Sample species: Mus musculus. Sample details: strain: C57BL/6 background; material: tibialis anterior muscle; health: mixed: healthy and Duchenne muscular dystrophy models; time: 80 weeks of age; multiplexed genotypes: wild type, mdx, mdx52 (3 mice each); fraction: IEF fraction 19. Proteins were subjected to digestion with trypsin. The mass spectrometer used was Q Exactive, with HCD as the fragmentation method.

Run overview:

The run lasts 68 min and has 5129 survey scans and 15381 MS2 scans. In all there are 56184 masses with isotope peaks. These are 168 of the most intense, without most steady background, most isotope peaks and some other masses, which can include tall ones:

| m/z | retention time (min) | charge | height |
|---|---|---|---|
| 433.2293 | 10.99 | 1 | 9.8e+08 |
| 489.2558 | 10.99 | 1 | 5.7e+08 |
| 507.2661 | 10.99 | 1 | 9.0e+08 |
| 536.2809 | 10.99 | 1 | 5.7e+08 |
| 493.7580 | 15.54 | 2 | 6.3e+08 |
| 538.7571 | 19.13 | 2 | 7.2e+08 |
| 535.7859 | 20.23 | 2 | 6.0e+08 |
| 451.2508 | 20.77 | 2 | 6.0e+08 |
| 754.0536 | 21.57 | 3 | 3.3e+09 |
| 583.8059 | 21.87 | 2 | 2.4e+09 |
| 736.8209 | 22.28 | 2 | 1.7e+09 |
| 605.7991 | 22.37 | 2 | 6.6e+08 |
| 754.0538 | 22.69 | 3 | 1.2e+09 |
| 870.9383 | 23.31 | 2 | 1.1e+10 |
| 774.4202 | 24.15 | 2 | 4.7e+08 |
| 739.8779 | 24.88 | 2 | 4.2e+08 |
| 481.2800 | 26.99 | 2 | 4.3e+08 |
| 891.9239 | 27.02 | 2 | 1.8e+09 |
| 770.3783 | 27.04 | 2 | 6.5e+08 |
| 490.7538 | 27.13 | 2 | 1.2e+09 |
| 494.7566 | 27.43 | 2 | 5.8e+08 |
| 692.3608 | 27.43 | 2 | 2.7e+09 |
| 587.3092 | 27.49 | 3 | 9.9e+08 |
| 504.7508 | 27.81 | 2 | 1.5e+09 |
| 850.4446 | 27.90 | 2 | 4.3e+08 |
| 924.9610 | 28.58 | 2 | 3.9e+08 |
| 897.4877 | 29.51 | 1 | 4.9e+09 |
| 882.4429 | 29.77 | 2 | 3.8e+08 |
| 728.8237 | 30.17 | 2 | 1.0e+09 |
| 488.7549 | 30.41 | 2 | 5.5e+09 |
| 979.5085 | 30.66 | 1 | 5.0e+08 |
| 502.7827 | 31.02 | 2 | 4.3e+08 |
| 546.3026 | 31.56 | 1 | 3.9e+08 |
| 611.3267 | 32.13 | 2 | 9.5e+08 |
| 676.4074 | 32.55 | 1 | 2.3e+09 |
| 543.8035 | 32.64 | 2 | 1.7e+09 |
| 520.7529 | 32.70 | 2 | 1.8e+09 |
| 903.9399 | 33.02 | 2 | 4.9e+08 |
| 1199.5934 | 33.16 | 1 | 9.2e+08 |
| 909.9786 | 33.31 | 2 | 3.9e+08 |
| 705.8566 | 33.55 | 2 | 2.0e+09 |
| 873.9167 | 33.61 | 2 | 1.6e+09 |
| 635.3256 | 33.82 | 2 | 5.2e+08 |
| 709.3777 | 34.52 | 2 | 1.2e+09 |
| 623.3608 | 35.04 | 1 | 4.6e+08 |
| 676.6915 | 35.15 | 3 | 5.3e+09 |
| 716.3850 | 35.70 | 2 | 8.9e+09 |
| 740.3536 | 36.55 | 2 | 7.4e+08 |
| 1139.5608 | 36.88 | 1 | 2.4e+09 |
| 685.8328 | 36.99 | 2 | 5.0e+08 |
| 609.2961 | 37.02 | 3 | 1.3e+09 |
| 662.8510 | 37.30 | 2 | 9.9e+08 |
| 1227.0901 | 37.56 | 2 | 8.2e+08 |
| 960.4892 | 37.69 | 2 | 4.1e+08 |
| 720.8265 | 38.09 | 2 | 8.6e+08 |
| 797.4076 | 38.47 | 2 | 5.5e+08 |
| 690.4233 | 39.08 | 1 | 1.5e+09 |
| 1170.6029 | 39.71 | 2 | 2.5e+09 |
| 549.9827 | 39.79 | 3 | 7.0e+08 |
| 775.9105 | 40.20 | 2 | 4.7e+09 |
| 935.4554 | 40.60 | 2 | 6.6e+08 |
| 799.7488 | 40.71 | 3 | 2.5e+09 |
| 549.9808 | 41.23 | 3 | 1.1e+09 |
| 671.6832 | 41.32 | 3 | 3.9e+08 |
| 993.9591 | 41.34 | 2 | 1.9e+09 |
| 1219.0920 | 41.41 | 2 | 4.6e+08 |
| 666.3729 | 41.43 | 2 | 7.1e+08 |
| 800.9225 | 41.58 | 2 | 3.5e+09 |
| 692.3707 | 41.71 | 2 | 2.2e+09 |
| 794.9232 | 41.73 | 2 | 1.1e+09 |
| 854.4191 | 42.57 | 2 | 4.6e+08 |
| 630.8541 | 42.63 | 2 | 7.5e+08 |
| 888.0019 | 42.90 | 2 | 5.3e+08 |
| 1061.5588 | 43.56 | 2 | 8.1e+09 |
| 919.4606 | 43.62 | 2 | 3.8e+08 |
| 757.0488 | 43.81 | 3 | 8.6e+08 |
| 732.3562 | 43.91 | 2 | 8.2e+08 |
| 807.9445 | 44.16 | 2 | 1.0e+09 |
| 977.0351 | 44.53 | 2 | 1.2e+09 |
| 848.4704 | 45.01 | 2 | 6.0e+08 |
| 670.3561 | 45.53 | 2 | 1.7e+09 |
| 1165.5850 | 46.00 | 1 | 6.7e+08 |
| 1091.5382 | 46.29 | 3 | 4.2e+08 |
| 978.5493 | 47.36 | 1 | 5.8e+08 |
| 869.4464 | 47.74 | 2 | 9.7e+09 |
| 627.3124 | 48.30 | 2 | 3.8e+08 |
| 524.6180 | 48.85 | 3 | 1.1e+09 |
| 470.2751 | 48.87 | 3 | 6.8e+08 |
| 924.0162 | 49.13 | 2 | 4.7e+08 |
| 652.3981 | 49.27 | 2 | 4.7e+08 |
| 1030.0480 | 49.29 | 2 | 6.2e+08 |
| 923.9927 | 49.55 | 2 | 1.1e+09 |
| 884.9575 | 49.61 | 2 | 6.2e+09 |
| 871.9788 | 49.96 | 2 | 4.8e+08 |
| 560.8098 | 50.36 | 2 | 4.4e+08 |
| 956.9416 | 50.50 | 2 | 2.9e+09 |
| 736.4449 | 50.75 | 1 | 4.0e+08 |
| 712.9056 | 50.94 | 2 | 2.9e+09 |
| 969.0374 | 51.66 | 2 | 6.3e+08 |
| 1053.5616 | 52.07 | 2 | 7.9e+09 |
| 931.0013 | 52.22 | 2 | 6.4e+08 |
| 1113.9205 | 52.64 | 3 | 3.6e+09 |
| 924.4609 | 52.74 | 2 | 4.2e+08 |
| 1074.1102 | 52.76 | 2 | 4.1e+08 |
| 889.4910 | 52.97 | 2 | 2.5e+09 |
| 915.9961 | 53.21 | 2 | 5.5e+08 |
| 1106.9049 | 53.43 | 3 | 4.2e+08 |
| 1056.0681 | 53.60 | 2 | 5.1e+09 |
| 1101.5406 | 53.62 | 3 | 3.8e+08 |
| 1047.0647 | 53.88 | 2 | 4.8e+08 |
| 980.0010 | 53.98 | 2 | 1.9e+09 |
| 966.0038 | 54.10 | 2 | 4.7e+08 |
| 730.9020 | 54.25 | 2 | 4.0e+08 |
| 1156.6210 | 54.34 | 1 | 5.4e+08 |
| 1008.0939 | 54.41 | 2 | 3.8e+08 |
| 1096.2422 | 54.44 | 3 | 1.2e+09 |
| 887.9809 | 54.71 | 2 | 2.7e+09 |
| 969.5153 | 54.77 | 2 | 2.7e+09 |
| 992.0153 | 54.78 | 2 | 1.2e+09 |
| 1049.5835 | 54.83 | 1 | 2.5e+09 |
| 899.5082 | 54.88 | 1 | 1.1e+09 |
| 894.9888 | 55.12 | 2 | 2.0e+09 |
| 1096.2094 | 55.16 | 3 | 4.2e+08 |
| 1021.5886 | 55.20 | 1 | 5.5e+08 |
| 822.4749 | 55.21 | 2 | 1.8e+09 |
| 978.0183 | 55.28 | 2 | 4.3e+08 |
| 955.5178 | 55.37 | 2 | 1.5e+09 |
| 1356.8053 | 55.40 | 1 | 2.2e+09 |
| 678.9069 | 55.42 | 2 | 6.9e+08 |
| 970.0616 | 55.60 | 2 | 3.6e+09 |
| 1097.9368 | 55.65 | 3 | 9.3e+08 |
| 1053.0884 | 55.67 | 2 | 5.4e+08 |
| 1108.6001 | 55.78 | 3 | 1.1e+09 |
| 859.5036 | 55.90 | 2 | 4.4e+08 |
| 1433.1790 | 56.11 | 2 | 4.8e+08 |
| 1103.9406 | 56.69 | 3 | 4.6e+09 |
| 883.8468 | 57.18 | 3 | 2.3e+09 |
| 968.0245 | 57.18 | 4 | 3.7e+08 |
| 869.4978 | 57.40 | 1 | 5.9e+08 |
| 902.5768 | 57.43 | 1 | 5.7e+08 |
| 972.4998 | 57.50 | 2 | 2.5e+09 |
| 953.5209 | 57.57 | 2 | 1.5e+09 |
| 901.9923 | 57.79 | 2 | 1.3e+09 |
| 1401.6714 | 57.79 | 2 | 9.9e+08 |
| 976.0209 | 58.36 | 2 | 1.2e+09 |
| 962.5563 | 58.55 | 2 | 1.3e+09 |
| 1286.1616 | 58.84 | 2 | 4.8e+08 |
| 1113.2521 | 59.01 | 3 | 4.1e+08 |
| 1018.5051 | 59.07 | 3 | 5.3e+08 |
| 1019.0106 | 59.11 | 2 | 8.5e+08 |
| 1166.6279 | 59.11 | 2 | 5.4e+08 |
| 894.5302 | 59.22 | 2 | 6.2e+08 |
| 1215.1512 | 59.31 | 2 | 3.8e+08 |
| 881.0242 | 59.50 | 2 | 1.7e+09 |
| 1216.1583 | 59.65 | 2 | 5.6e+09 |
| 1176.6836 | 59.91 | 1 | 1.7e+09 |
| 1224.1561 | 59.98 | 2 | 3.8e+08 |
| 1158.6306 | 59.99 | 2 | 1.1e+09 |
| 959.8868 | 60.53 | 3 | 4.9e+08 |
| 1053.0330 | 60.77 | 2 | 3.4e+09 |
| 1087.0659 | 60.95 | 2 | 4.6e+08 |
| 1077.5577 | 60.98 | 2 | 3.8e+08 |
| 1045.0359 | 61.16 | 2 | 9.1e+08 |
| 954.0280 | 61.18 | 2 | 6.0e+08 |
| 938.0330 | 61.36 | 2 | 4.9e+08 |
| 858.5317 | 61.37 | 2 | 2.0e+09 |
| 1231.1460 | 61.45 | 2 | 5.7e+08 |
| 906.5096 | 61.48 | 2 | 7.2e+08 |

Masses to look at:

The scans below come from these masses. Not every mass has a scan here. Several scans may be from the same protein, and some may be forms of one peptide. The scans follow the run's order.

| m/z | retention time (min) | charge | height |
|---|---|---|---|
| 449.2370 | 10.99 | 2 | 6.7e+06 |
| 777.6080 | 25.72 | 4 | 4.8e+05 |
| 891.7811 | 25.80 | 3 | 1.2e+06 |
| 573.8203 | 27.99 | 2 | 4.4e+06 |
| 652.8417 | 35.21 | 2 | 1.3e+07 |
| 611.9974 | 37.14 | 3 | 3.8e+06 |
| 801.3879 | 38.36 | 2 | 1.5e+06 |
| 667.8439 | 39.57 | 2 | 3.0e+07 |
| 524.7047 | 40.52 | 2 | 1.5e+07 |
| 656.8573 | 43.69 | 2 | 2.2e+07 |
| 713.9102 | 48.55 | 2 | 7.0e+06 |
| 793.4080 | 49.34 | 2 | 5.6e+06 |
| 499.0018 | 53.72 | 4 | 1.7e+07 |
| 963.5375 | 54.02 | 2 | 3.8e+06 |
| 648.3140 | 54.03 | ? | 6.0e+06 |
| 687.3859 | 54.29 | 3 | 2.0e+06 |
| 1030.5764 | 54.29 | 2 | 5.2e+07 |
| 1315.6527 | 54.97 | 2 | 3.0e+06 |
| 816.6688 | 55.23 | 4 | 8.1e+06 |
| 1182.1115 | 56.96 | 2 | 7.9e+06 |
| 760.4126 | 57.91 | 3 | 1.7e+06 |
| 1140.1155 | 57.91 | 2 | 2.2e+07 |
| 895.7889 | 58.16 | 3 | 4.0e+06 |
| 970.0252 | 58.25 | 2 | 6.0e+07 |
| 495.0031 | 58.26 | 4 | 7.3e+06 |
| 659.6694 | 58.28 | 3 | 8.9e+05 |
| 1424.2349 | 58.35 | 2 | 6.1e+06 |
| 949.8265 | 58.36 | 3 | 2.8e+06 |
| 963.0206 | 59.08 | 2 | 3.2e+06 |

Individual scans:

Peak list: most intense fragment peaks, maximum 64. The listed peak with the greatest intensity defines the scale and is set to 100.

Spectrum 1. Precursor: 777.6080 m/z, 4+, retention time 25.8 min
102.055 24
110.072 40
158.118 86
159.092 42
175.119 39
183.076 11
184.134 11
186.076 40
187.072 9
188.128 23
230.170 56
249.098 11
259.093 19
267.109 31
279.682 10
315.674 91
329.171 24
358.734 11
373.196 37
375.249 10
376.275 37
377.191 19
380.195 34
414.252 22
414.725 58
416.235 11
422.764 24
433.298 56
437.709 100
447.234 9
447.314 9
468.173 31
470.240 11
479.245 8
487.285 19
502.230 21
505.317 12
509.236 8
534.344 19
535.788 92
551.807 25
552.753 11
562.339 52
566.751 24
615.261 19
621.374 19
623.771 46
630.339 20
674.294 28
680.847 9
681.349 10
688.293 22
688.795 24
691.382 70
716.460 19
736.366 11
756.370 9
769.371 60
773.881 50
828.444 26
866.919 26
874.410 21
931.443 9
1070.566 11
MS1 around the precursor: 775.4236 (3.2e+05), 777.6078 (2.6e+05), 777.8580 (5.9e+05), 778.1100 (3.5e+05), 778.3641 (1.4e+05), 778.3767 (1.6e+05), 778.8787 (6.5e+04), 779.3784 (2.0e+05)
Fragment annotation: b5²⁺ at 437.709, b3²⁺ at 315.674, tag ion at 230.170, y11²⁺ at 773.881, b8²⁺ at 623.771, Imm-W at 159.092, y1 at 175.119, b4²⁺ at 380.195, y12²⁺ at 866.919, y7²⁺ at 551.807, Imm-E at 102.055, b7²⁺ at 566.751, y5²⁺ at 422.764, b9²⁺ isotope at 688.795, y5-NH3²⁺ at 414.252, b9²⁺ at 688.293, b6²⁺ at 502.230, b5 at 874.410, b3 at 630.339, y4 at 716.460, b8-NH3²⁺ at 615.261, y6²⁺ at 487.285, y10-H2O²⁺ at 736.366, y4²⁺ at 358.734, y9²⁺ isotope at 681.349, y9²⁺ at 680.847, y13²⁺ at 931.443
Best match: [TMT6plex]-REDEDEENEWGEEEEEQPSK[TMT6plex]R - 99%
Source protein: Spliceosome associated factor 3, U4/U6 recycling protein (Sart3, Q9JLI8)

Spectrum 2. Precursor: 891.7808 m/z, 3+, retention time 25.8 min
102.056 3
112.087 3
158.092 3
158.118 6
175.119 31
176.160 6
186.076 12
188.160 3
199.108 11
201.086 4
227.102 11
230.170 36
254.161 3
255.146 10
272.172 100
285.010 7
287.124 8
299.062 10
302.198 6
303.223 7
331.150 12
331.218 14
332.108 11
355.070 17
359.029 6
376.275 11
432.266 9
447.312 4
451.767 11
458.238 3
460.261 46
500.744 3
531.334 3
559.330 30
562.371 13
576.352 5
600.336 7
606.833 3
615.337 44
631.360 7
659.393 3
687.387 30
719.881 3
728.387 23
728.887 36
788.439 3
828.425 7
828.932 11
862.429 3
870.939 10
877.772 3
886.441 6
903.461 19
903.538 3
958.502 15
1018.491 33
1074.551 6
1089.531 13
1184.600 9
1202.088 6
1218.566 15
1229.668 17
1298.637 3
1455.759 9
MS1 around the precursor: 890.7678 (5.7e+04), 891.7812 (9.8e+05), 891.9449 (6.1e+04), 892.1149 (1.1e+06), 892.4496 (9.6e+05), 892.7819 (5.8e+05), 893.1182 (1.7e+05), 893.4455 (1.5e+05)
Fragment annotation: y2 at 272.172, b2 at 460.261, y9²⁺ at 615.337, y11²⁺ isotope at 728.887, tag ion at 230.170, b7 at 1018.491, y1 at 175.119, b3 at 559.330, b4 at 687.387, y11²⁺ at 728.387, b6 at 903.461, y9 at 1229.668, b9 at 1218.566, b1 at 331.218, b8 at 1089.531, y13²⁺ isotope at 828.932, y6²⁺ at 451.767, internal TDD at 332.108, internal PT at 199.108, internal EP at 227.102, y2-NH3 at 255.146, y11 at 1455.759, a2 at 432.266, y13²⁺ at 828.425, internal ESK[TMT6plex]G at 631.360, a1 at 303.223, b6-NH3 at 886.441, internal AE at 201.086, Imm-R-NH3 at 112.087, a3 at 531.334, Imm-E at 102.056, y2-H2O at 254.161, y1-NH3 at 158.092, y4 at 458.238, a4 at 659.393, b5 at 788.439
Best match: [TMT6plex]-TEVQTDDAEPEPTESK[TMT6plex]GEPR - 99%
Source protein: Histone lysine acetyltransferase CREBBP (Crebbp, P45481)

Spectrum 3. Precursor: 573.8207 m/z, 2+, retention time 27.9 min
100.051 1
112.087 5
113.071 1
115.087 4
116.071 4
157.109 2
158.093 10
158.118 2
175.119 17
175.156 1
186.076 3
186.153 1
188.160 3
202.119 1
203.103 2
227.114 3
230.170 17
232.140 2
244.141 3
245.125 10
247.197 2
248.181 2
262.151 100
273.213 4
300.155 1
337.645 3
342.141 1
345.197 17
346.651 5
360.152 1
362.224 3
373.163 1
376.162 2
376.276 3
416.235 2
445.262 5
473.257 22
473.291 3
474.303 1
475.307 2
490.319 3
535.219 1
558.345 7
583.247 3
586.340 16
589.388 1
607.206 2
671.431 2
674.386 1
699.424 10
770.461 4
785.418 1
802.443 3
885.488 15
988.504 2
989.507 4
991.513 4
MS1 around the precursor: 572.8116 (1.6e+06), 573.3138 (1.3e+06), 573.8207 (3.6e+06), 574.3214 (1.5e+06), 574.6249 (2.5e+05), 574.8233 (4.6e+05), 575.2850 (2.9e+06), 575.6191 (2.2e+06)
Fragment annotation: y2 at 262.151, b2 at 473.257, tag ion at 230.170, b1 at 345.197, y1 at 175.119, b3 at 586.340, b6 at 885.488, y1-NH3 at 158.093, y2-NH3 at 245.125, b4 at 699.424, a3 at 558.345, Imm-R-NH3 at 112.087, a2 at 445.262, b5 at 770.461, y7 at 802.443, y2-H2O at 244.141, y1-H2O at 157.109, a4 at 671.431, y3-NH3 at 360.152, y7-NH3 at 785.418, y6 at 674.386, internal LAD at 300.155
Best match: [TMT6plex]-DQILADSR - 99%
Source protein: WASH complex subunit 5 (Washc5, Q8C2E7)

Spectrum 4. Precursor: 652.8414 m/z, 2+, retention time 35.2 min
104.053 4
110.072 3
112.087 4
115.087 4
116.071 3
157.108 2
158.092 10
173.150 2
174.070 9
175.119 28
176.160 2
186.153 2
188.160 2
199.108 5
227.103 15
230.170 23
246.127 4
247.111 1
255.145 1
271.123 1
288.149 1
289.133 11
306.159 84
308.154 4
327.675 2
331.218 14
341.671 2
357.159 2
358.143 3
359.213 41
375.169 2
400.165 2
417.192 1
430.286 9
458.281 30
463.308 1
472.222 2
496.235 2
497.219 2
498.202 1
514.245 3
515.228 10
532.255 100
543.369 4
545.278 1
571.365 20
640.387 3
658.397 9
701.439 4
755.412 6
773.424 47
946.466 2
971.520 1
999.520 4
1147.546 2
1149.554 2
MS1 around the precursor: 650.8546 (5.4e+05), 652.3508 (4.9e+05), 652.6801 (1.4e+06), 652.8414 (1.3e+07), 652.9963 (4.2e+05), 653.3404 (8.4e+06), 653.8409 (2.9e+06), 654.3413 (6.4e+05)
Fragment annotation: y4 at 532.255, y2 at 306.159, b5 at 773.424, b1 at 359.213, b2 at 458.281, y1 at 175.119, tag ion at 230.170, b3 at 571.365, internal PE at 227.103, a1 at 331.218, y2-NH3 at 289.133, y1-NH3 at 158.092, y4-NH3 at 515.228, b4 at 658.397, a2 at 430.286, b5-H2O at 755.412, internal PE-CO at 199.108, b7 at 999.520, Imm-M at 104.053, a3 at 543.369, Imm-R-NH3 at 112.087, internal PEM at 358.143, b4-H2O at 640.387, y4-H2O at 514.245, y8 at 946.466, y1-H2O at 157.108, y2-H2O at 288.149, y3-H2O at 417.192, a7 at 971.520
Best match: [TMT6plex]-EVLSDPEMR - 99%
Source protein: DnaJ homolog subfamily C member 3 (Dnajc3, Q91YW3)

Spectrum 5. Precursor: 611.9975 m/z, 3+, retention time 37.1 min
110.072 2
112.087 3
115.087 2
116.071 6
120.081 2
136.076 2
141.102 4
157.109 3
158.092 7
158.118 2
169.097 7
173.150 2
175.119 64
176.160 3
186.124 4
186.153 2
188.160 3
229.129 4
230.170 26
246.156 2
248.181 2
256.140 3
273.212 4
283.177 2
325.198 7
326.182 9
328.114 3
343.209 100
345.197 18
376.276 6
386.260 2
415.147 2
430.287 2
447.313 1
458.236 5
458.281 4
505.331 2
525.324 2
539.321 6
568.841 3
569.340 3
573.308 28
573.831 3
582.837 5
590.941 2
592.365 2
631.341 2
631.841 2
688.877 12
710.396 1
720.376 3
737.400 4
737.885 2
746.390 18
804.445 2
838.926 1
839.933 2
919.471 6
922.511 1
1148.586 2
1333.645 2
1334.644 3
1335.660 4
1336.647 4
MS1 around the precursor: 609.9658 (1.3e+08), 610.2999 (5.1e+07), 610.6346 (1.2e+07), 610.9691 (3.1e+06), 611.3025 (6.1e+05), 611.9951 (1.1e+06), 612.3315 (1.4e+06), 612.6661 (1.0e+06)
Fragment annotation: y3 at 343.209, y1 at 175.119, b3 at 573.308, tag ion at 230.170, b1 at 345.197, b9²⁺ at 746.390, b8²⁺ at 688.877, y3-NH3 at 326.182, y1-NH3 at 158.092, internal PA at 169.097, y3-H2O at 325.198, b5²⁺ at 539.321, y4 at 458.236, b6²⁺ at 582.837, internal PA-CO at 141.102, y2-NH3 at 229.129, b2 at 458.281, Imm-R-NH3 at 112.087, b6-H2O²⁺ at 573.831, b4 at 720.376, internal PDD at 328.114, y1-H2O at 157.109, y9²⁺ isotope at 631.841, a2 at 430.287, Imm-F at 120.081, internal FK[TMT6plex]S at 592.365, internal FK[TMT6plex] at 505.331, y9²⁺ at 631.341, y2 at 246.156, internal SPDD at 415.147
Best match: [TMT6plex]-DLDFK[TMT6plex]SPDDPAR - 99%
Source protein: Beta-enolase (Eno3, P21550)

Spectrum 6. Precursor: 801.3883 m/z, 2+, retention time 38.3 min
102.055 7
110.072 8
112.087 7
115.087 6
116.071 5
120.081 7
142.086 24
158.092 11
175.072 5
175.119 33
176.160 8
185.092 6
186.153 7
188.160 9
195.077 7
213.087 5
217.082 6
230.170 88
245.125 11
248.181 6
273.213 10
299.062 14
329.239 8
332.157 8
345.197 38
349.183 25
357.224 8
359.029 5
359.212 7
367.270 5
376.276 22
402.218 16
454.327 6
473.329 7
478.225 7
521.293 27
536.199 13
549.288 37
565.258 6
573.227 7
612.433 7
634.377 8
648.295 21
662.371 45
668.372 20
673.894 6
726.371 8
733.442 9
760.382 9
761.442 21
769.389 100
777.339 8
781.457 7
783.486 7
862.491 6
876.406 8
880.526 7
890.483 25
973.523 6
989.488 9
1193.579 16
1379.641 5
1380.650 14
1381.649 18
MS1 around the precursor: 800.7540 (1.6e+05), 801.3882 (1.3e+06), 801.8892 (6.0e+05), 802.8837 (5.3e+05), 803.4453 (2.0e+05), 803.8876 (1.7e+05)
Fragment annotation: precursor-CH4SO²⁺ at 769.389, tag ion at 230.170, b4 at 662.371, b1 at 345.197, b3 at 549.288, y1 at 175.119, a3 at 521.293, y3 at 349.183, b6 at 890.483, y6-CH4SO at 648.295, b5 at 761.442, b2 at 402.218, y11-CH4SO at 1193.579, y1-NH3 at 158.092, y2-NH3 at 245.125, a5 at 733.442, y9-CH4SO at 989.488, y3-NH3 at 332.157, a4 at 634.377, y7-CH4SO at 777.339, y8-CH4SO at 876.406, Imm-E at 102.055, Imm-F at 120.081, Imm-R-NH3 at 112.087, y4 at 478.225, b7-CH4SO at 973.523, y5 at 565.258, a6 at 862.491
Best match: [TMT6plex]-DGFLVEM[Oxidation]SESSR - 99%
Source protein: Active breakpoint cluster region-related protein (Abr, Q5SSL4)

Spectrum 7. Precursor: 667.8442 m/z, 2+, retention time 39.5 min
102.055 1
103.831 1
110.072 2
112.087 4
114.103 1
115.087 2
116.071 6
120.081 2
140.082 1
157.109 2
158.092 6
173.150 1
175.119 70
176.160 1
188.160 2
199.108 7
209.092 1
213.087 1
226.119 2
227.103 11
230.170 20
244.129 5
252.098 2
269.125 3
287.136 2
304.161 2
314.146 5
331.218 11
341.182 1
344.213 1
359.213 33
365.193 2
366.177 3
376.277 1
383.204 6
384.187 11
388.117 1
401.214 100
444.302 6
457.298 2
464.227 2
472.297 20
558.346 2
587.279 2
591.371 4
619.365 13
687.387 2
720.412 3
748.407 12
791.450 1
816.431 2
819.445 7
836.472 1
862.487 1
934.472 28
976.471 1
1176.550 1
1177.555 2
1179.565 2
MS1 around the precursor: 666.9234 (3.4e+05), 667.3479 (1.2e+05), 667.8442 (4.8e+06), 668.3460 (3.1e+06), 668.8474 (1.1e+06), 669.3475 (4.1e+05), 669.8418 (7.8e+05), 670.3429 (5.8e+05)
Fragment annotation: y3 at 401.214, y1 at 175.119, b1 at 359.213, b6 at 934.472, tag ion at 230.170, b2 at 472.297, b3 at 619.365, b4 at 748.407, a1 at 331.218, y3-NH3 at 384.187, internal PE at 227.103, b5 at 819.445, internal PE-CO at 199.108, a2 at 444.302, y1-NH3 at 158.092, y3-H2O at 383.204, a3 at 591.371, Imm-R-NH3 at 112.087, a4 at 720.412, Imm-F at 120.081, y2-NH3 at 287.136, y5 at 587.279, y1-H2O at 157.109, y2 at 304.161, Imm-E at 102.055, y8 at 976.471, internal DP at 213.087, internal PE-H2O at 209.092, a5 at 791.450
Best match: [TMT6plex]-ELFEADPER - 99%
Source protein: Glucose-6-phosphate isomerase (Gpi, P06745)

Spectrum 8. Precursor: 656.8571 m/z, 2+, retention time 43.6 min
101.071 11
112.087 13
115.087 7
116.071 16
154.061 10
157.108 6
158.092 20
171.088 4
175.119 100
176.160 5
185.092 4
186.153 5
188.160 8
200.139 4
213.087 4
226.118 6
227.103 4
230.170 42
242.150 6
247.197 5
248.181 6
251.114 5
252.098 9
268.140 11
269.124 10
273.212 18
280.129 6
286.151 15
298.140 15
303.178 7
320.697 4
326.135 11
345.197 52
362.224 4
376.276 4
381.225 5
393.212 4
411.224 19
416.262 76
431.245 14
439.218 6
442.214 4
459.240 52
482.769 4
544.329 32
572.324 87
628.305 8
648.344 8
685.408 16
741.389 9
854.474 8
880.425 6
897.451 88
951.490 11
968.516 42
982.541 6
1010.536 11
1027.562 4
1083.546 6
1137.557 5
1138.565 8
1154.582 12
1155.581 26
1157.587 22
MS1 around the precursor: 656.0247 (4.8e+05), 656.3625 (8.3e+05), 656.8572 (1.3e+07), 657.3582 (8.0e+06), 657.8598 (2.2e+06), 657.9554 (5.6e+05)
Fragment annotation: y1 at 175.119, b6 at 897.451, b3 at 572.324, y3 at 416.262, b1 at 345.197, b2 at 459.240, tag ion at 230.170, y8 at 968.516, a3 at 544.329, y1-NH3 at 158.092, b4 at 685.408, y2-NH3 at 286.151, a2 at 431.245, Imm-R-NH3 at 112.087, Imm-Q at 101.071, internal ID[Dehydrated]D at 326.135, b7 at 1010.536, y8-NH3 at 951.490, y6 at 741.389, y7 at 854.474, y5 at 628.305, precursor-NH3²⁺ at 648.344, y2 at 303.178, b6-NH3 at 880.425, internal LID[Dehydrated]D at 439.218, internal LQ at 242.150, a7 at 982.541, y1-H2O at 157.108, b2-NH3 at 442.214
Best match: [TMT6plex]-DNLID[Dehydrated]DLQR - 45%; else [TMT6plex]-DNLIDD[Dehydrated]LQR - 45%
The doubt is over which residue is modified.
Source protein: Desmin (Des, P31001)

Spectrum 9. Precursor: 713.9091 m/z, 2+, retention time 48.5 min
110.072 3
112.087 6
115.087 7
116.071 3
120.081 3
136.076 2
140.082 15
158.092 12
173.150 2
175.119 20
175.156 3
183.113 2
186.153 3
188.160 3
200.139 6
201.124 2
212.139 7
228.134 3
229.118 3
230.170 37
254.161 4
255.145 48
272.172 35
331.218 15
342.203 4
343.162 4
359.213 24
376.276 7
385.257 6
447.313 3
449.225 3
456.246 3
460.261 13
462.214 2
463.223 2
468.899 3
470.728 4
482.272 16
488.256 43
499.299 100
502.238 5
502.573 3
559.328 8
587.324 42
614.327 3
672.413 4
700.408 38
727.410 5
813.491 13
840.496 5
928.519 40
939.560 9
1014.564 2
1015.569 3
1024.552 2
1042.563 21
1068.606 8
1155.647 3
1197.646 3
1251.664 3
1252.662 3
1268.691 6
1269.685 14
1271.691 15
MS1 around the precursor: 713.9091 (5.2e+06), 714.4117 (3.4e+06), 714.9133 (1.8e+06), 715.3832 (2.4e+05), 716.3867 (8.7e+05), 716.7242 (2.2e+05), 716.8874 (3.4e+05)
Fragment annotation: y4 at 499.299, y2-NH3 at 255.145, b2 at 488.256, b3 at 587.324, b6 at 928.519, b4 at 700.408, tag ion at 230.170, y2 at 272.172, b1 at 359.213, b7 at 1042.563, y1 at 175.119, y4-NH3 at 482.272, a1 at 331.218, a2 at 460.261, b5 at 813.491, y1-NH3 at 158.092, y8 at 939.560, a3 at 559.328, y9 at 1068.606, internal NI-CO at 200.139, y3 at 385.257, Imm-R-NH3 at 112.087, y6 at 727.410, y7 at 840.496, y2-H2O at 254.161, internal EVL at 342.203, internal LDN at 343.162, a4 at 672.413, y5 at 614.327, internal EV at 229.118, internal LLDN at 456.246, internal NI at 228.134, b8 at 1155.647, a7 isotope at 1015.569, internal EV-CO at 201.124, a7 at 1014.564, b7-H2O at 1024.552
Best match: [TMT6plex]-EEVLLDNIPR - 99%
Source protein: WASH complex subunit 5 (Washc5, Q8C2E7)

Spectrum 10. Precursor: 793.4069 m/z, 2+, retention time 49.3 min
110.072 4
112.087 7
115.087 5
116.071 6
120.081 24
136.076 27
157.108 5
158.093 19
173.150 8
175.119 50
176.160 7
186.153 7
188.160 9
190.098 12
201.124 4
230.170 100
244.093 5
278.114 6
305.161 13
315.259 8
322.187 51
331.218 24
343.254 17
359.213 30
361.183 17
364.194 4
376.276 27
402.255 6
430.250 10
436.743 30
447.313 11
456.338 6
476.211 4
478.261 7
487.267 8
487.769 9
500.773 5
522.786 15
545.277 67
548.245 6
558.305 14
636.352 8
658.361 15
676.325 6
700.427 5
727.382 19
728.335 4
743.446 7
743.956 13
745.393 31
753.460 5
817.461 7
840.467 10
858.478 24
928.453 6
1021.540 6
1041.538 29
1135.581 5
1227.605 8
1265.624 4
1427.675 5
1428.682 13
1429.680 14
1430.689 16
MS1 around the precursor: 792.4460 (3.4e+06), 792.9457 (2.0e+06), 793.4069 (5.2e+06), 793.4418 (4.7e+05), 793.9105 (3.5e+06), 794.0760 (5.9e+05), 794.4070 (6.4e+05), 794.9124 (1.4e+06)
Fragment annotation: tag ion at 230.170, b3 at 545.277, y2 at 322.187, y1 at 175.119, b5 at 745.393, b1 at 359.213, y8 at 1041.538, Imm-Y at 136.076, b6 at 858.478, a1 at 331.218, Imm-F at 120.081, b5-H2O at 727.382, y1-NH3 at 158.093, b4 at 658.361, y2-NH3 at 305.161, b6-H2O at 840.467, b2 at 430.250, y10 at 1227.605, Imm-R-NH3 at 112.087, y4-NH3 at 548.245, y7 at 928.453, b7 at 1021.540, internal YN at 278.114, a2 at 402.255, b8 at 1135.581, internal NE at 244.093, y1-H2O at 157.108, y5 at 728.335, internal LS at 201.124
Best match: [TMT6plex]-EADLSLYNEFR - 99%
Source protein: RAB3A interacting protein (Rab3ip, A0A1W2P7K6)

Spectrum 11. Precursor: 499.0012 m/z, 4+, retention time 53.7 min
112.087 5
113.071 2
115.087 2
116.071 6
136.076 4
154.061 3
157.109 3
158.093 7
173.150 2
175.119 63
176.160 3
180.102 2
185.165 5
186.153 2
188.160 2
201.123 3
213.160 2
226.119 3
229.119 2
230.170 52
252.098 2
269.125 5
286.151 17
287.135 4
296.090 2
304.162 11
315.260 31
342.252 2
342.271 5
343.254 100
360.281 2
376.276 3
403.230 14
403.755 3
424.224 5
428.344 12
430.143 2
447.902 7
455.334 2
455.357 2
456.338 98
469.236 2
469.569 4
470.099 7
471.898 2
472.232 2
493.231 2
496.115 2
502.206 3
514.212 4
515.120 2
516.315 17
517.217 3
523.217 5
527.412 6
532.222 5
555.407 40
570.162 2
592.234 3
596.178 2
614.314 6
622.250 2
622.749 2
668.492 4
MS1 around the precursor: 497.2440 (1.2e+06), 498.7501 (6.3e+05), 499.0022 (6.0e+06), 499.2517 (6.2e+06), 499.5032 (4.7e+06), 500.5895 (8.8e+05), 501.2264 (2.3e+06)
Fragment annotation: b1 at 343.254, b2 at 456.338, y1 at 175.119, tag ion at 230.170, b3 at 555.407, a1 at 315.260, y2-H2O at 286.151, y4 at 516.315, y3 at 403.230, a2 at 428.344, y2 at 304.162, y1-NH3 at 158.093, a3 at 527.412, y9-H2O²⁺ at 523.217, y9²⁺ at 532.222, Imm-R-NH3 at 112.087, internal IV-CO at 185.165, y2-NH3 at 287.135, Imm-Y at 136.076, b4 at 668.492, y1-H2O at 157.109, internal VE-CO at 201.123, internal VE at 229.119, internal IV at 213.160
Best match: [TMT6plex]-IIVIM[Oxidation]DSYGSDLVER with a calcium ion in place of two protons (+37.947 Da) (unlocalised) - 90%
Source protein: Long-chain-fatty-acid--CoA ligase 1 (Acsl1, P41216)

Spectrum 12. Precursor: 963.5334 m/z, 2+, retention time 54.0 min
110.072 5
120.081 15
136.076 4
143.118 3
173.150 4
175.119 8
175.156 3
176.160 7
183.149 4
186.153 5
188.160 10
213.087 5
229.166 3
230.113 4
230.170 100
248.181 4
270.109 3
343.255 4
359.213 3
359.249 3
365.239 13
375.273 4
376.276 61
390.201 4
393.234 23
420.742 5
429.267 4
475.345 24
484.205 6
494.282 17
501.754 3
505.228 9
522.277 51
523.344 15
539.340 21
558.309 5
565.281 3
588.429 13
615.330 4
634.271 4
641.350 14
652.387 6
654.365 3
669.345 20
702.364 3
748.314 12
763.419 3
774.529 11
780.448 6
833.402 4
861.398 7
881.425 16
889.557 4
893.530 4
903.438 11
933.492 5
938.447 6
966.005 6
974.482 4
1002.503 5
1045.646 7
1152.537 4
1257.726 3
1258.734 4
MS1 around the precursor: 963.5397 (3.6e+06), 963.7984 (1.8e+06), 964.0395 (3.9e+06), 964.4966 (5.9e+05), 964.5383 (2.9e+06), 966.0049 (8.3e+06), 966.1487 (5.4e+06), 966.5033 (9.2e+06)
Fragment annotation: tag ion at 230.170, y1 at 376.276, b2 at 522.277, y2 at 475.345, b1 at 393.234, b3 at 669.345, a2 at 494.282, b5 at 881.425, Imm-F at 120.081, a3 at 641.350, y3 at 588.429, a1 at 365.239, y5 at 774.529, y8 at 1045.646, internal PDGVD at 484.205, b6 at 938.447, internal PD at 213.087, y6 at 889.557, Imm-Y at 136.076, y10 isotope at 1258.734, b8 at 1152.537, y10 at 1257.726, internal PDG at 270.109, y1-NH3 at 359.249
Best match: [TMT6plex]-YEFPDGVDSVIVK[TMT6plex] - 99%
Source protein: SID1 transmembrane family member 2 (Sidt2, Q8CIF6)

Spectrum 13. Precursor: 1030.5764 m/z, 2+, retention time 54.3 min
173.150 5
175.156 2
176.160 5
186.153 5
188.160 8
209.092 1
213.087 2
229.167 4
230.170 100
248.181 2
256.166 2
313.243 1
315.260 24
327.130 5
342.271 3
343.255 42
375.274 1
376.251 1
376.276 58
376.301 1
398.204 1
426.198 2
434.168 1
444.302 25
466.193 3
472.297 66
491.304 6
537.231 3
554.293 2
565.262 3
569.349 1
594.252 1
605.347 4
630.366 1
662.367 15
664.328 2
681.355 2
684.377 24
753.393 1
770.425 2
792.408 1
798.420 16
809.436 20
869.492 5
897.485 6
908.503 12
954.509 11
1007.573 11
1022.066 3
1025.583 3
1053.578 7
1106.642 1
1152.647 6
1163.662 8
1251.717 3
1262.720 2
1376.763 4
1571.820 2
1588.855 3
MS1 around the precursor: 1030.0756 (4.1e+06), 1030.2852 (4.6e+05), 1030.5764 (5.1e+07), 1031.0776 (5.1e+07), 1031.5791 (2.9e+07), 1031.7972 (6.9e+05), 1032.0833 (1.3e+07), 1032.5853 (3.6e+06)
Fragment annotation: tag ion at 230.170, b2 at 472.297, y1 at 376.276, b1 at 343.255, a2 at 444.302, b4 at 684.377, a1 at 315.260, y5 at 809.436, b5 at 798.420, y4 at 662.367, y6 at 908.503, b7 at 954.509, y7 at 1007.573, y9 at 1163.662, b8 at 1053.578, y2 at 491.304, b6 at 897.485, b9 at 1152.647, internal PDN at 327.130, a6 at 869.492, y3 at 605.347, y11 at 1376.763, y13 at 1588.855, a8 at 1025.583, precursor-NH3²⁺ at 1022.066, b10 at 1251.717, internal PDNV at 426.198, internal PD at 213.087, internal VGV at 256.166, a5 at 770.425, y13-NH3 at 1571.820, y10 at 1262.720, y8 at 1106.642, internal FGND at 434.168, b3 at 569.349, y5-NH3 at 792.408
Best match: [TMT6plex]-LEPDNVGVVVFGNDK[TMT6plex] - 99%
Source protein: ATP synthase F(1) complex subunit alpha, mitochondrial (Atp5f1a, Q03265)

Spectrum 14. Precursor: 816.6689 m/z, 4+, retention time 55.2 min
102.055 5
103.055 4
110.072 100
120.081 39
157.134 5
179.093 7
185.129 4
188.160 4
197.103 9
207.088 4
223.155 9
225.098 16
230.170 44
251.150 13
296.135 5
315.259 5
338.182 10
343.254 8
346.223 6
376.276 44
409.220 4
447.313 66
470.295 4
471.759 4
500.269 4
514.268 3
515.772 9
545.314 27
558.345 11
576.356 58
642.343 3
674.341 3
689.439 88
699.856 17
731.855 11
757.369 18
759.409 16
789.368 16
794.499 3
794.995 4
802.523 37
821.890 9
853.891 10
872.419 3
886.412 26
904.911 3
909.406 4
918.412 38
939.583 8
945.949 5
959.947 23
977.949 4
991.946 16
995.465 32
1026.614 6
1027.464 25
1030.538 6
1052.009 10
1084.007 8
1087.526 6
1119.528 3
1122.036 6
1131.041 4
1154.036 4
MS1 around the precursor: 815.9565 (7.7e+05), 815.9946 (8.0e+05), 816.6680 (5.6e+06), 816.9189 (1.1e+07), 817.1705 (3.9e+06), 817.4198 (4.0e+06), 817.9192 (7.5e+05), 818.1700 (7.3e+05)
Fragment annotation: Imm-H at 110.072, y4 at 689.439, y2 at 447.313, y3 at 576.356, y1 at 376.276, tag ion at 230.170, Imm-F at 120.081, b14²⁺ at 918.412, y5 at 802.523, b3 at 545.314, b16²⁺ at 1027.464, b15²⁺ at 991.946, b5 at 759.409, internal SH at 225.098, b12²⁺ at 789.368, internal HL at 251.150, y3-H2O at 558.345, b11²⁺ at 731.855, b13²⁺ at 853.891, internal SHL at 338.182, internal HL-CO at 223.155, b7²⁺ at 515.772, internal SH-CO at 197.103, b1 at 343.254, b17²⁺ at 1084.007, y6 at 939.583, b7 at 1030.538, y7 at 1026.614, internal ASH at 296.135, a1 at 315.259, Imm-E at 102.055, internal AL-CO at 157.134, internal SH-H2O at 207.088, b14-H2O²⁺ at 909.406, b19-H2O²⁺ at 1154.036, internal LASH at 409.220, y6²⁺ at 470.295, internal AL at 185.129, b18²⁺ at 1119.528, b10²⁺ at 674.341
Best match: [TMT6plex]-LSDVDRDGM[Oxidation]LDDEEFALASHLIEAK[TMT6plex] - 99%
Source protein: EH domain-containing protein 2 (Ehd2, Q8BH64)

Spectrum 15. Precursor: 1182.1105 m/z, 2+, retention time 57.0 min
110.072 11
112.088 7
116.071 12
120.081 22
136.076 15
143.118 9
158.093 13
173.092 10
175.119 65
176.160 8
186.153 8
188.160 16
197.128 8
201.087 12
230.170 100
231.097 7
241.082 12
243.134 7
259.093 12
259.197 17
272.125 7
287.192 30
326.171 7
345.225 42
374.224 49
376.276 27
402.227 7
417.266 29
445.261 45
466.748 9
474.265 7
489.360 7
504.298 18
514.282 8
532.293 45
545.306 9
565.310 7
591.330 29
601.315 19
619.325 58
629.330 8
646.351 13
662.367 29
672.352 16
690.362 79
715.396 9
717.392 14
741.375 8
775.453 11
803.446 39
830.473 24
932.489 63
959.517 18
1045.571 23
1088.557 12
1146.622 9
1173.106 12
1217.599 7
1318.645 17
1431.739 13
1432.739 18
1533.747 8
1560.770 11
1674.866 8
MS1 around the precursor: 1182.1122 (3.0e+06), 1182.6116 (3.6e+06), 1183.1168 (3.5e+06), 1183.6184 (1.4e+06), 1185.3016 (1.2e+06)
Fragment annotation: tag ion at 230.170, b6 at 690.362, y1 at 175.119, b8 at 932.489, b5 at 619.325, b2 at 374.224, b3 at 445.261, b4 at 532.293, y3 at 345.225, b7 at 803.446, b1 at 287.192, a6 at 662.367, a3 at 417.266, a5 at 591.330, y8 at 830.473, b9 at 1045.571, b5-H2O at 601.315, y9 at 959.517, y13 isotope at 1432.739, a4 at 504.298, y12 at 1318.645, a1 at 259.197, b6-H2O at 672.352, y7 at 717.392, y13 at 1431.739, y6 at 646.351, y1-NH3 at 158.093, internal EE-H2O at 241.082, y10 at 1088.557, internal EE at 259.093, internal AE at 201.087, precursor-H2O²⁺ at 1173.106, y14 at 1560.770, a7 at 775.453, internal AT at 173.092, y5 at 545.306, b10 at 1146.622, y6-NH3 at 629.330, b13 at 1533.747, b4-H2O at 514.282, internal TE at 231.097, internal LE at 243.134, y11 at 1217.599, internal AEA at 272.125, y4 at 474.265, Imm-R-NH3 at 112.088
Best match: [TMT6plex]-GSASSALELTEEELATAEAVR - 99%
Source protein: Cytosolic 10-formyltetrahydrofolate dehydrogenase (Aldh1l1, Q8R0Y6)

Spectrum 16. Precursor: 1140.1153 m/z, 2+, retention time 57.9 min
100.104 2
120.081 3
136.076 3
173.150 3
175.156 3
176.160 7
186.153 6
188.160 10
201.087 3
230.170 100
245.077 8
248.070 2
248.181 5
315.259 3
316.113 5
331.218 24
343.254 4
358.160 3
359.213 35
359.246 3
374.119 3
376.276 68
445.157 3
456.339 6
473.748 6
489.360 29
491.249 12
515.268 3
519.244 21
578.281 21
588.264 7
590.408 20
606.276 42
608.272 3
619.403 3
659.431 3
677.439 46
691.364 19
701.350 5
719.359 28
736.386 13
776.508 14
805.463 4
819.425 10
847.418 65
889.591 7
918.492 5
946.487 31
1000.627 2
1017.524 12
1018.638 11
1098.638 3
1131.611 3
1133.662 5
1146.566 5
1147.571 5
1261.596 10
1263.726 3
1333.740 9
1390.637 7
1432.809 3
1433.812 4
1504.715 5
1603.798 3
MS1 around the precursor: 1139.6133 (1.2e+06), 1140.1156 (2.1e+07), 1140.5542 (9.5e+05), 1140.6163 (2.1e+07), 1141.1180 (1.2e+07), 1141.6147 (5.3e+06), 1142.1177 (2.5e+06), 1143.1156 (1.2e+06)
Fragment annotation: tag ion at 230.170, y1 at 376.276, b5 at 847.418, y4 at 677.439, b3 at 606.276, b1 at 359.213, b6 at 946.487, y2 at 489.360, b4 at 719.359, a1 at 331.218, b2 at 519.244, a3 at 578.281, y3 at 590.408, a4 at 691.364, y5 at 776.508, a2 at 491.249, b7 at 1017.524, y7 at 1018.638, b9 at 1261.596, a5 at 819.425, y10 at 1333.740, internal ED at 245.077, b3-H2O at 588.264, y6 at 889.591, b10 at 1390.637, b4-H2O at 701.350, a6 at 918.492, y8 at 1133.662, internal AED at 316.113, b8 isotope at 1147.571, b8 at 1146.566, y11 isotope at 1433.812, y4-H2O at 659.431, y1-NH3 at 359.246, internal AEDE at 445.157, internal AE at 201.087, y11 at 1432.809, internal DEL at 358.160, precursor-NH3²⁺ at 1131.611, internal EDE at 374.119, y7-H2O at 1000.627, internal C[Carbamidomethyl]S at 248.070
Best match: [TMT6plex]-EC[Carbamidomethyl]SLQVAEDELVSTLK[TMT6plex] - 99%
Source protein: Ubiquitin-like protein 4A (Ubl4a, P21126)

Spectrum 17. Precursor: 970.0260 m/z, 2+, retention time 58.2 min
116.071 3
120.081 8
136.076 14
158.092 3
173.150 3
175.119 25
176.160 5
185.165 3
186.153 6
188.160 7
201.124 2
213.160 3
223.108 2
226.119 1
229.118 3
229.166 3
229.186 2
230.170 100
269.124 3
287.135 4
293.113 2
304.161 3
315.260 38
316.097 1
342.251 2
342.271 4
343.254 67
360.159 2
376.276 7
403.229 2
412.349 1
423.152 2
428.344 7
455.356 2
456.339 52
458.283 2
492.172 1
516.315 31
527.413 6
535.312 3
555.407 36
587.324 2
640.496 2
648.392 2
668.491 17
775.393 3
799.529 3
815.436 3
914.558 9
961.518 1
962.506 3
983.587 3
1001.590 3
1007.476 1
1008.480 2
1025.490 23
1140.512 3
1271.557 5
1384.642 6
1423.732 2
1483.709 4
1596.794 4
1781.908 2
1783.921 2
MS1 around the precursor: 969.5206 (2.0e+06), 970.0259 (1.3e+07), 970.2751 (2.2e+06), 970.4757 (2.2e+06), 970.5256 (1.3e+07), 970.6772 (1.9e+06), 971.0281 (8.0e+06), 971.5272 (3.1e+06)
Relative to scan 11, this peptide measures about 53.94 Da lighter. The peaks in common include that scan's b1, b2, b3, b4, y1, y2, y3 and y4.
Fragment annotation: tag ion at 230.170, b1 at 343.254, b2 at 456.339, a1 at 315.260, b3 at 555.407, y4 at 516.315, y1 at 175.119, y9 at 1025.490, b4 at 668.491, Imm-Y at 136.076, b6 at 914.558, a2 at 428.344, y12 at 1384.642, a3 at 527.413, y11 at 1271.557, y2-NH3 at 287.135, y14 at 1596.794, y13 at 1483.709, internal IV at 213.160, y7 at 775.393, y10 at 1140.512, internal IV-CO at 185.165, b5 at 799.529, b7 at 1001.590, y1-NH3 at 158.092, y2 at 304.161, internal DL at 229.118, b7-H2O at 983.587, y3 at 403.229, internal DL-CO at 201.124, internal DSYG at 423.152, internal IMD at 360.159, a4 at 640.496, b11 at 1423.732, precursor-NH3²⁺ at 961.518, y9-H2O at 1007.476
Best match: [TMT6plex]-IIVIMDSYGSDLVER - 99%
Source protein: Long-chain-fatty-acid--CoA ligase 1 (Acsl1, P41216)

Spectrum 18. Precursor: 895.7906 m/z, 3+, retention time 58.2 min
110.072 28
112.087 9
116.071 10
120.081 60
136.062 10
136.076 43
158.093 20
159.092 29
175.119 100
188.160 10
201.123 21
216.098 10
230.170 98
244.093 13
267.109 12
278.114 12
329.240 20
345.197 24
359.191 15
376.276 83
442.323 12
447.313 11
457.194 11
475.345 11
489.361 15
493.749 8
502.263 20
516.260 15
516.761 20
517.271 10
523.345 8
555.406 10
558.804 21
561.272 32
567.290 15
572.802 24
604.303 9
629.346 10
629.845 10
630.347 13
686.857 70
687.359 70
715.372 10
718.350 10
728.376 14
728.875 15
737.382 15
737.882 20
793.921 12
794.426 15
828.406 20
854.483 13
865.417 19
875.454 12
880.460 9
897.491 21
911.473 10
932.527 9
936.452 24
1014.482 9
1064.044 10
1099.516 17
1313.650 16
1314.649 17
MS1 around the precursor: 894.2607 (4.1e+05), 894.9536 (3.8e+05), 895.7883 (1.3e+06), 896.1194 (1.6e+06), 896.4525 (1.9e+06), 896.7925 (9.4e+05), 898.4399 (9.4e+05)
Fragment annotation: y1 at 175.119, tag ion at 230.170, b9²⁺ isotope at 687.359, b9²⁺ at 686.857, Imm-F at 120.081, Imm-Y at 136.076, b3 at 561.272, Imm-W at 159.092, b1 at 345.197, b7²⁺ at 572.802, y9 at 936.452, b5-NH3 at 828.406, b10²⁺ isotope at 737.882, b6²⁺ isotope at 516.761, y1-NH3 at 158.093, y8 at 865.417, y10 at 1099.516, y12 isotope at 1314.649, y12 at 1313.650, b10-NH3²⁺ at 728.875, b6²⁺ at 516.260, b10²⁺ at 737.382, b11²⁺ isotope at 794.426, b4²⁺ at 359.191, b10-H2O²⁺ at 728.376, b8²⁺ 2nd isotope at 630.347, b11²⁺ at 793.921, b12²⁺ at 875.454, b8²⁺ isotope at 629.845, y5 at 517.271, internal SGA at 216.098, b8²⁺ at 629.346, y7 at 718.350, y6 at 604.303, Imm-R-NH3 at 112.087, b6-NH3 at 1014.482
Best match: [TMT6plex]-DTDRQWLIDTLYAFNSGAVDR - 99%
Source protein: 26S proteasome non-ATPase regulatory subunit 13 (Psmd13, Q9WVJ2)

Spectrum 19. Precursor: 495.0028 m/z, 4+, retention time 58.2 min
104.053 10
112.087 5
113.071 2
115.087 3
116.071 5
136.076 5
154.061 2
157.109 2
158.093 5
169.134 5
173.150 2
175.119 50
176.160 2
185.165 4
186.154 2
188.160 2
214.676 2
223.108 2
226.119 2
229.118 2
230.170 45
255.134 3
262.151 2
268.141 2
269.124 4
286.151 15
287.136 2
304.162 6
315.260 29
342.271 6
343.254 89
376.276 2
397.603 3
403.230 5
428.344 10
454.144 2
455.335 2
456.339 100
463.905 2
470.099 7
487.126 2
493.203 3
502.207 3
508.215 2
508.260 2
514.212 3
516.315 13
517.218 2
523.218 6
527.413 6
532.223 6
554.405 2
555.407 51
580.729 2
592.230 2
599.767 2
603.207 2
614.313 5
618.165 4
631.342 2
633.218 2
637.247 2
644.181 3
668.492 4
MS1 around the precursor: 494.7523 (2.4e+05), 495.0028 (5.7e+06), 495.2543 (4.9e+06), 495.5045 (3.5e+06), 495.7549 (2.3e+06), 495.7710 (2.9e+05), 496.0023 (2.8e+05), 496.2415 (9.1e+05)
Compared with scan 11, this peptide measures about 15.99 Da lighter. Recurring here: that scan's b2, b3, b4, y1, y2, y3, y4 and y9²⁺.
Fragment annotation: b2 at 456.339, b1 at 343.254, b3 at 555.407, y1 at 175.119, tag ion at 230.170, a1 at 315.260, y2-H2O at 286.151, y4 at 516.315, a2 at 428.344, Imm-M at 104.053, y9-H2O²⁺ at 523.218, a3 at 527.413, y9²⁺ at 532.223, y2 at 304.162, y1-NH3 at 158.093, y3 at 403.230, Imm-R-NH3 at 112.087, Imm-Y at 136.076, b4 at 668.492, y1-H2O at 157.109, y2-NH3 at 287.136, internal VE at 229.118, y10-H2O²⁺ at 580.729
Best match: [TMT6plex]-IIVIMDSYGSDLVER plus a calcium ion in place of two protons (+37.947 Da), site not determined - 90%
Source protein: Long-chain-fatty-acid--CoA ligase 1 (Acsl1, P41216)

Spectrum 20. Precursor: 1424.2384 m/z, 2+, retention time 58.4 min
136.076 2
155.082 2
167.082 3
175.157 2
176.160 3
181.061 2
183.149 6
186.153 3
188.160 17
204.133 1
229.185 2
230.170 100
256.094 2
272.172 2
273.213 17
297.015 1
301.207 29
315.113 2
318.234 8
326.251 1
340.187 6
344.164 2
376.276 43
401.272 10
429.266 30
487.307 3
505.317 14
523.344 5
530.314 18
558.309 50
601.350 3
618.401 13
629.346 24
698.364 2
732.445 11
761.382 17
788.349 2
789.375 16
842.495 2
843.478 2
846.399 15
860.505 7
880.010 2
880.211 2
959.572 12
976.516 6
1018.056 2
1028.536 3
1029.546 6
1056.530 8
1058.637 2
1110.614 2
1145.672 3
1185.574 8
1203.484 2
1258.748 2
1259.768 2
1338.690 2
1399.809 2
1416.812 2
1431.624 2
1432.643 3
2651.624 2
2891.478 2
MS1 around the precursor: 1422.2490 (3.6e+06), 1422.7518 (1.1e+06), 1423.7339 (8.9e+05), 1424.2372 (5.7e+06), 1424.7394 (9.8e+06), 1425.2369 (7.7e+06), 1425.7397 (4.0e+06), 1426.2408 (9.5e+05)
Fragment annotation: tag ion at 230.170, b3 at 558.309, y1 at 376.276, b2 at 429.266, b1 at 301.207, b4 at 629.346, a3 at 530.314, a5 at 761.382, a1 at 273.213, b5 at 789.375, b6 at 846.399, y2 at 505.317, y3 at 618.401, y6 at 959.572, y4 at 732.445, a2 at 401.272, b8 at 1056.530, b9 at 1185.574, y5 at 860.505, internal PLE at 340.187, a4 at 601.350, y8 at 1145.672, y2-H2O at 487.307, a8 at 1028.536, y7 at 1058.637, y11 at 1416.812, y5-NH3 at 843.478, internal GP at 155.082, y11-NH3 at 1399.809, y5-H2O at 842.495, y9 at 1258.748, internal C[Carbamidomethyl]GP at 315.113
Best match: [TMT6plex]-AQEAC[Carbamidomethyl]GPLEMDSALSVVQNLEK[TMT6plex] - 99%
Source protein: Talin-1 (Tln1, P26039)

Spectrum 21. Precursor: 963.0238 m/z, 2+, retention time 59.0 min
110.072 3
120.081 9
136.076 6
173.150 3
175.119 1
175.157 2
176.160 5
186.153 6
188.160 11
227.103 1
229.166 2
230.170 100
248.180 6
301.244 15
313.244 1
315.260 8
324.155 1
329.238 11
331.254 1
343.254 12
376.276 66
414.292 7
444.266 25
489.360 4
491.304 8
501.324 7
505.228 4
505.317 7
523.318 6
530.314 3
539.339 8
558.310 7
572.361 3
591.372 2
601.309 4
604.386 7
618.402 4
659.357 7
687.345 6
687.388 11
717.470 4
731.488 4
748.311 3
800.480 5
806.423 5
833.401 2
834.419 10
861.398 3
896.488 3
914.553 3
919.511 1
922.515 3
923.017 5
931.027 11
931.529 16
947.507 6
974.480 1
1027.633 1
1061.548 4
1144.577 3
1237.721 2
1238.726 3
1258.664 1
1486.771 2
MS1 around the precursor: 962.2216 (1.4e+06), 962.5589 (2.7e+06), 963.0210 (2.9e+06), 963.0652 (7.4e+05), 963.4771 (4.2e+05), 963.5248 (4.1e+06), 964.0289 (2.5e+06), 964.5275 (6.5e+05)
Fragment annotation: tag ion at 230.170, y1 at 376.276, b2 at 444.266, precursor-CH4SO²⁺ isotope at 931.529, a1 at 301.244, precursor-CH4SO²⁺ at 931.027, b1 at 329.238, b5 at 834.419, Imm-F at 120.081, y2 at 491.304, y3 at 604.386, a4 at 659.357, b3 at 558.310, b6 at 947.507, b4 at 687.345, a5 at 806.423, b7 at 1061.548, y4 at 717.470, y6-CH4SO at 914.553, b8-CH4SO at 1144.577, a3 at 530.314, y7-CH4SO at 1027.633, a6 at 919.511
Best match: [TMT6plex]-VDNEFLNM[Oxidation]LLDK[TMT6plex] - 99%
Source protein: SURP and G-patch domain-containing protein 2 (Sugp2, Q8CH09)
Likely interfering peptide: [TMT6plex]-LASADIETYLLEK[TMT6plex], 2+, precursor 962.56. Ions: b2 at 414.292, b3 at 501.324, y2 at 505.317, b4 at 572.361, y3 at 618.402, b5 at 687.388, y4 at 731.488, y8 at 1237.721

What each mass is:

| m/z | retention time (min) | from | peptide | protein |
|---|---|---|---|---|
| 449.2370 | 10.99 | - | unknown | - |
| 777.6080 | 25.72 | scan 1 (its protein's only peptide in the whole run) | [TMT6plex]-REDEDEENEWGEEEEEQPSK[TMT6plex]R | Sart3 (rests on one peptide) |
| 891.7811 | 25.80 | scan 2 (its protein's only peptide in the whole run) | [TMT6plex]-TEVQTDDAEPEPTESK[TMT6plex]GEPR | Crebbp (rests on one peptide) |
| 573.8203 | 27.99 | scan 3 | [TMT6plex]-DQILADSR | Washc5 |
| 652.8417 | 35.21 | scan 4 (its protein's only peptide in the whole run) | [TMT6plex]-EVLSDPEMR | Dnajc3 (rests on one peptide) |
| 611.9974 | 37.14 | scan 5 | [TMT6plex]-DLDFK[TMT6plex]SPDDPAR | Eno3 |
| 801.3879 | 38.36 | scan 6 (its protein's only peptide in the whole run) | [TMT6plex]-DGFLVEM[Oxidation]SESSR | Abr (rests on one peptide) |
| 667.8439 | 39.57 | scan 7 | [TMT6plex]-ELFEADPER | Gpi |
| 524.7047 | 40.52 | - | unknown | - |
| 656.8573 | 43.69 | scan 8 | [TMT6plex]-DNLID[Dehydrated]DLQR (site uncertain) | Des |
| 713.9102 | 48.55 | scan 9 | [TMT6plex]-EEVLLDNIPR | Washc5 |
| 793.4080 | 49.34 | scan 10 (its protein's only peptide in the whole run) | [TMT6plex]-EADLSLYNEFR | Rab3ip (rests on one peptide) |
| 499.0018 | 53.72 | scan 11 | [TMT6plex]-IIVIM[Oxidation]DSYGSDLVER + a calcium ion in place of two protons (+37.947 Da) (site open) | Acsl1 |
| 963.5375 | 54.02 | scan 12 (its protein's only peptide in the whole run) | [TMT6plex]-YEFPDGVDSVIVK[TMT6plex] | Sidt2 (rests on one peptide) |
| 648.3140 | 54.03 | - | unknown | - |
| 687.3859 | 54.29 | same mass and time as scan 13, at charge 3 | [TMT6plex]-LEPDNVGVVVFGNDK[TMT6plex] | Atp5f1a |
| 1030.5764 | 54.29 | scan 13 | [TMT6plex]-LEPDNVGVVVFGNDK[TMT6plex] | Atp5f1a |
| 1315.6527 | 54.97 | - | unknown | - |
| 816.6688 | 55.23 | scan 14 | [TMT6plex]-LSDVDRDGM[Oxidation]LDDEEFALASHLIEAK[TMT6plex] | Ehd2 |
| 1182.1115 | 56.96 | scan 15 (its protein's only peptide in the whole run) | [TMT6plex]-GSASSALELTEEELATAEAVR | Aldh1l1 (rests on one peptide) |
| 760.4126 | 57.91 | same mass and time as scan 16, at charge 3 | [TMT6plex]-EC[Carbamidomethyl]SLQVAEDELVSTLK[TMT6plex] | Ubl4a |
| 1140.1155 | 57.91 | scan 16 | [TMT6plex]-EC[Carbamidomethyl]SLQVAEDELVSTLK[TMT6plex] | Ubl4a |
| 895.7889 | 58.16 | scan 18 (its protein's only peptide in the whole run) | [TMT6plex]-DTDRQWLIDTLYAFNSGAVDR | Psmd13 (rests on one peptide) |
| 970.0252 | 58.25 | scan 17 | [TMT6plex]-IIVIMDSYGSDLVER | Acsl1 |
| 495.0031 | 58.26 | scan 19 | [TMT6plex]-IIVIMDSYGSDLVER and a calcium ion in place of two protons (+37.947 Da), position not fixed by the fragments | Acsl1 |
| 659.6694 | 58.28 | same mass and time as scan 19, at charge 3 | [TMT6plex]-IIVIMDSYGSDLVER plus a calcium ion in place of two protons (+37.947 Da), site not determined | Acsl1 |
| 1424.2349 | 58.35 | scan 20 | [TMT6plex]-AQEAC[Carbamidomethyl]GPLEMDSALSVVQNLEK[TMT6plex] | Tln1 |
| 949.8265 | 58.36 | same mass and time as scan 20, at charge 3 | [TMT6plex]-AQEAC[Carbamidomethyl]GPLEMDSALSVVQNLEK[TMT6plex] | Tln1 |
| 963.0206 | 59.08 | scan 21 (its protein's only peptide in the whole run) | [TMT6plex]-VDNEFLNM[Oxidation]LLDK[TMT6plex] | Sugp2 (rests on one peptide) |

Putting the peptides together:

- Scans 3 and 9: 2 peptides of WASH complex subunit 5 (Washc5, Q8C2E7). These scans cover residues 352-361 and 397-404 of its 1159 residues.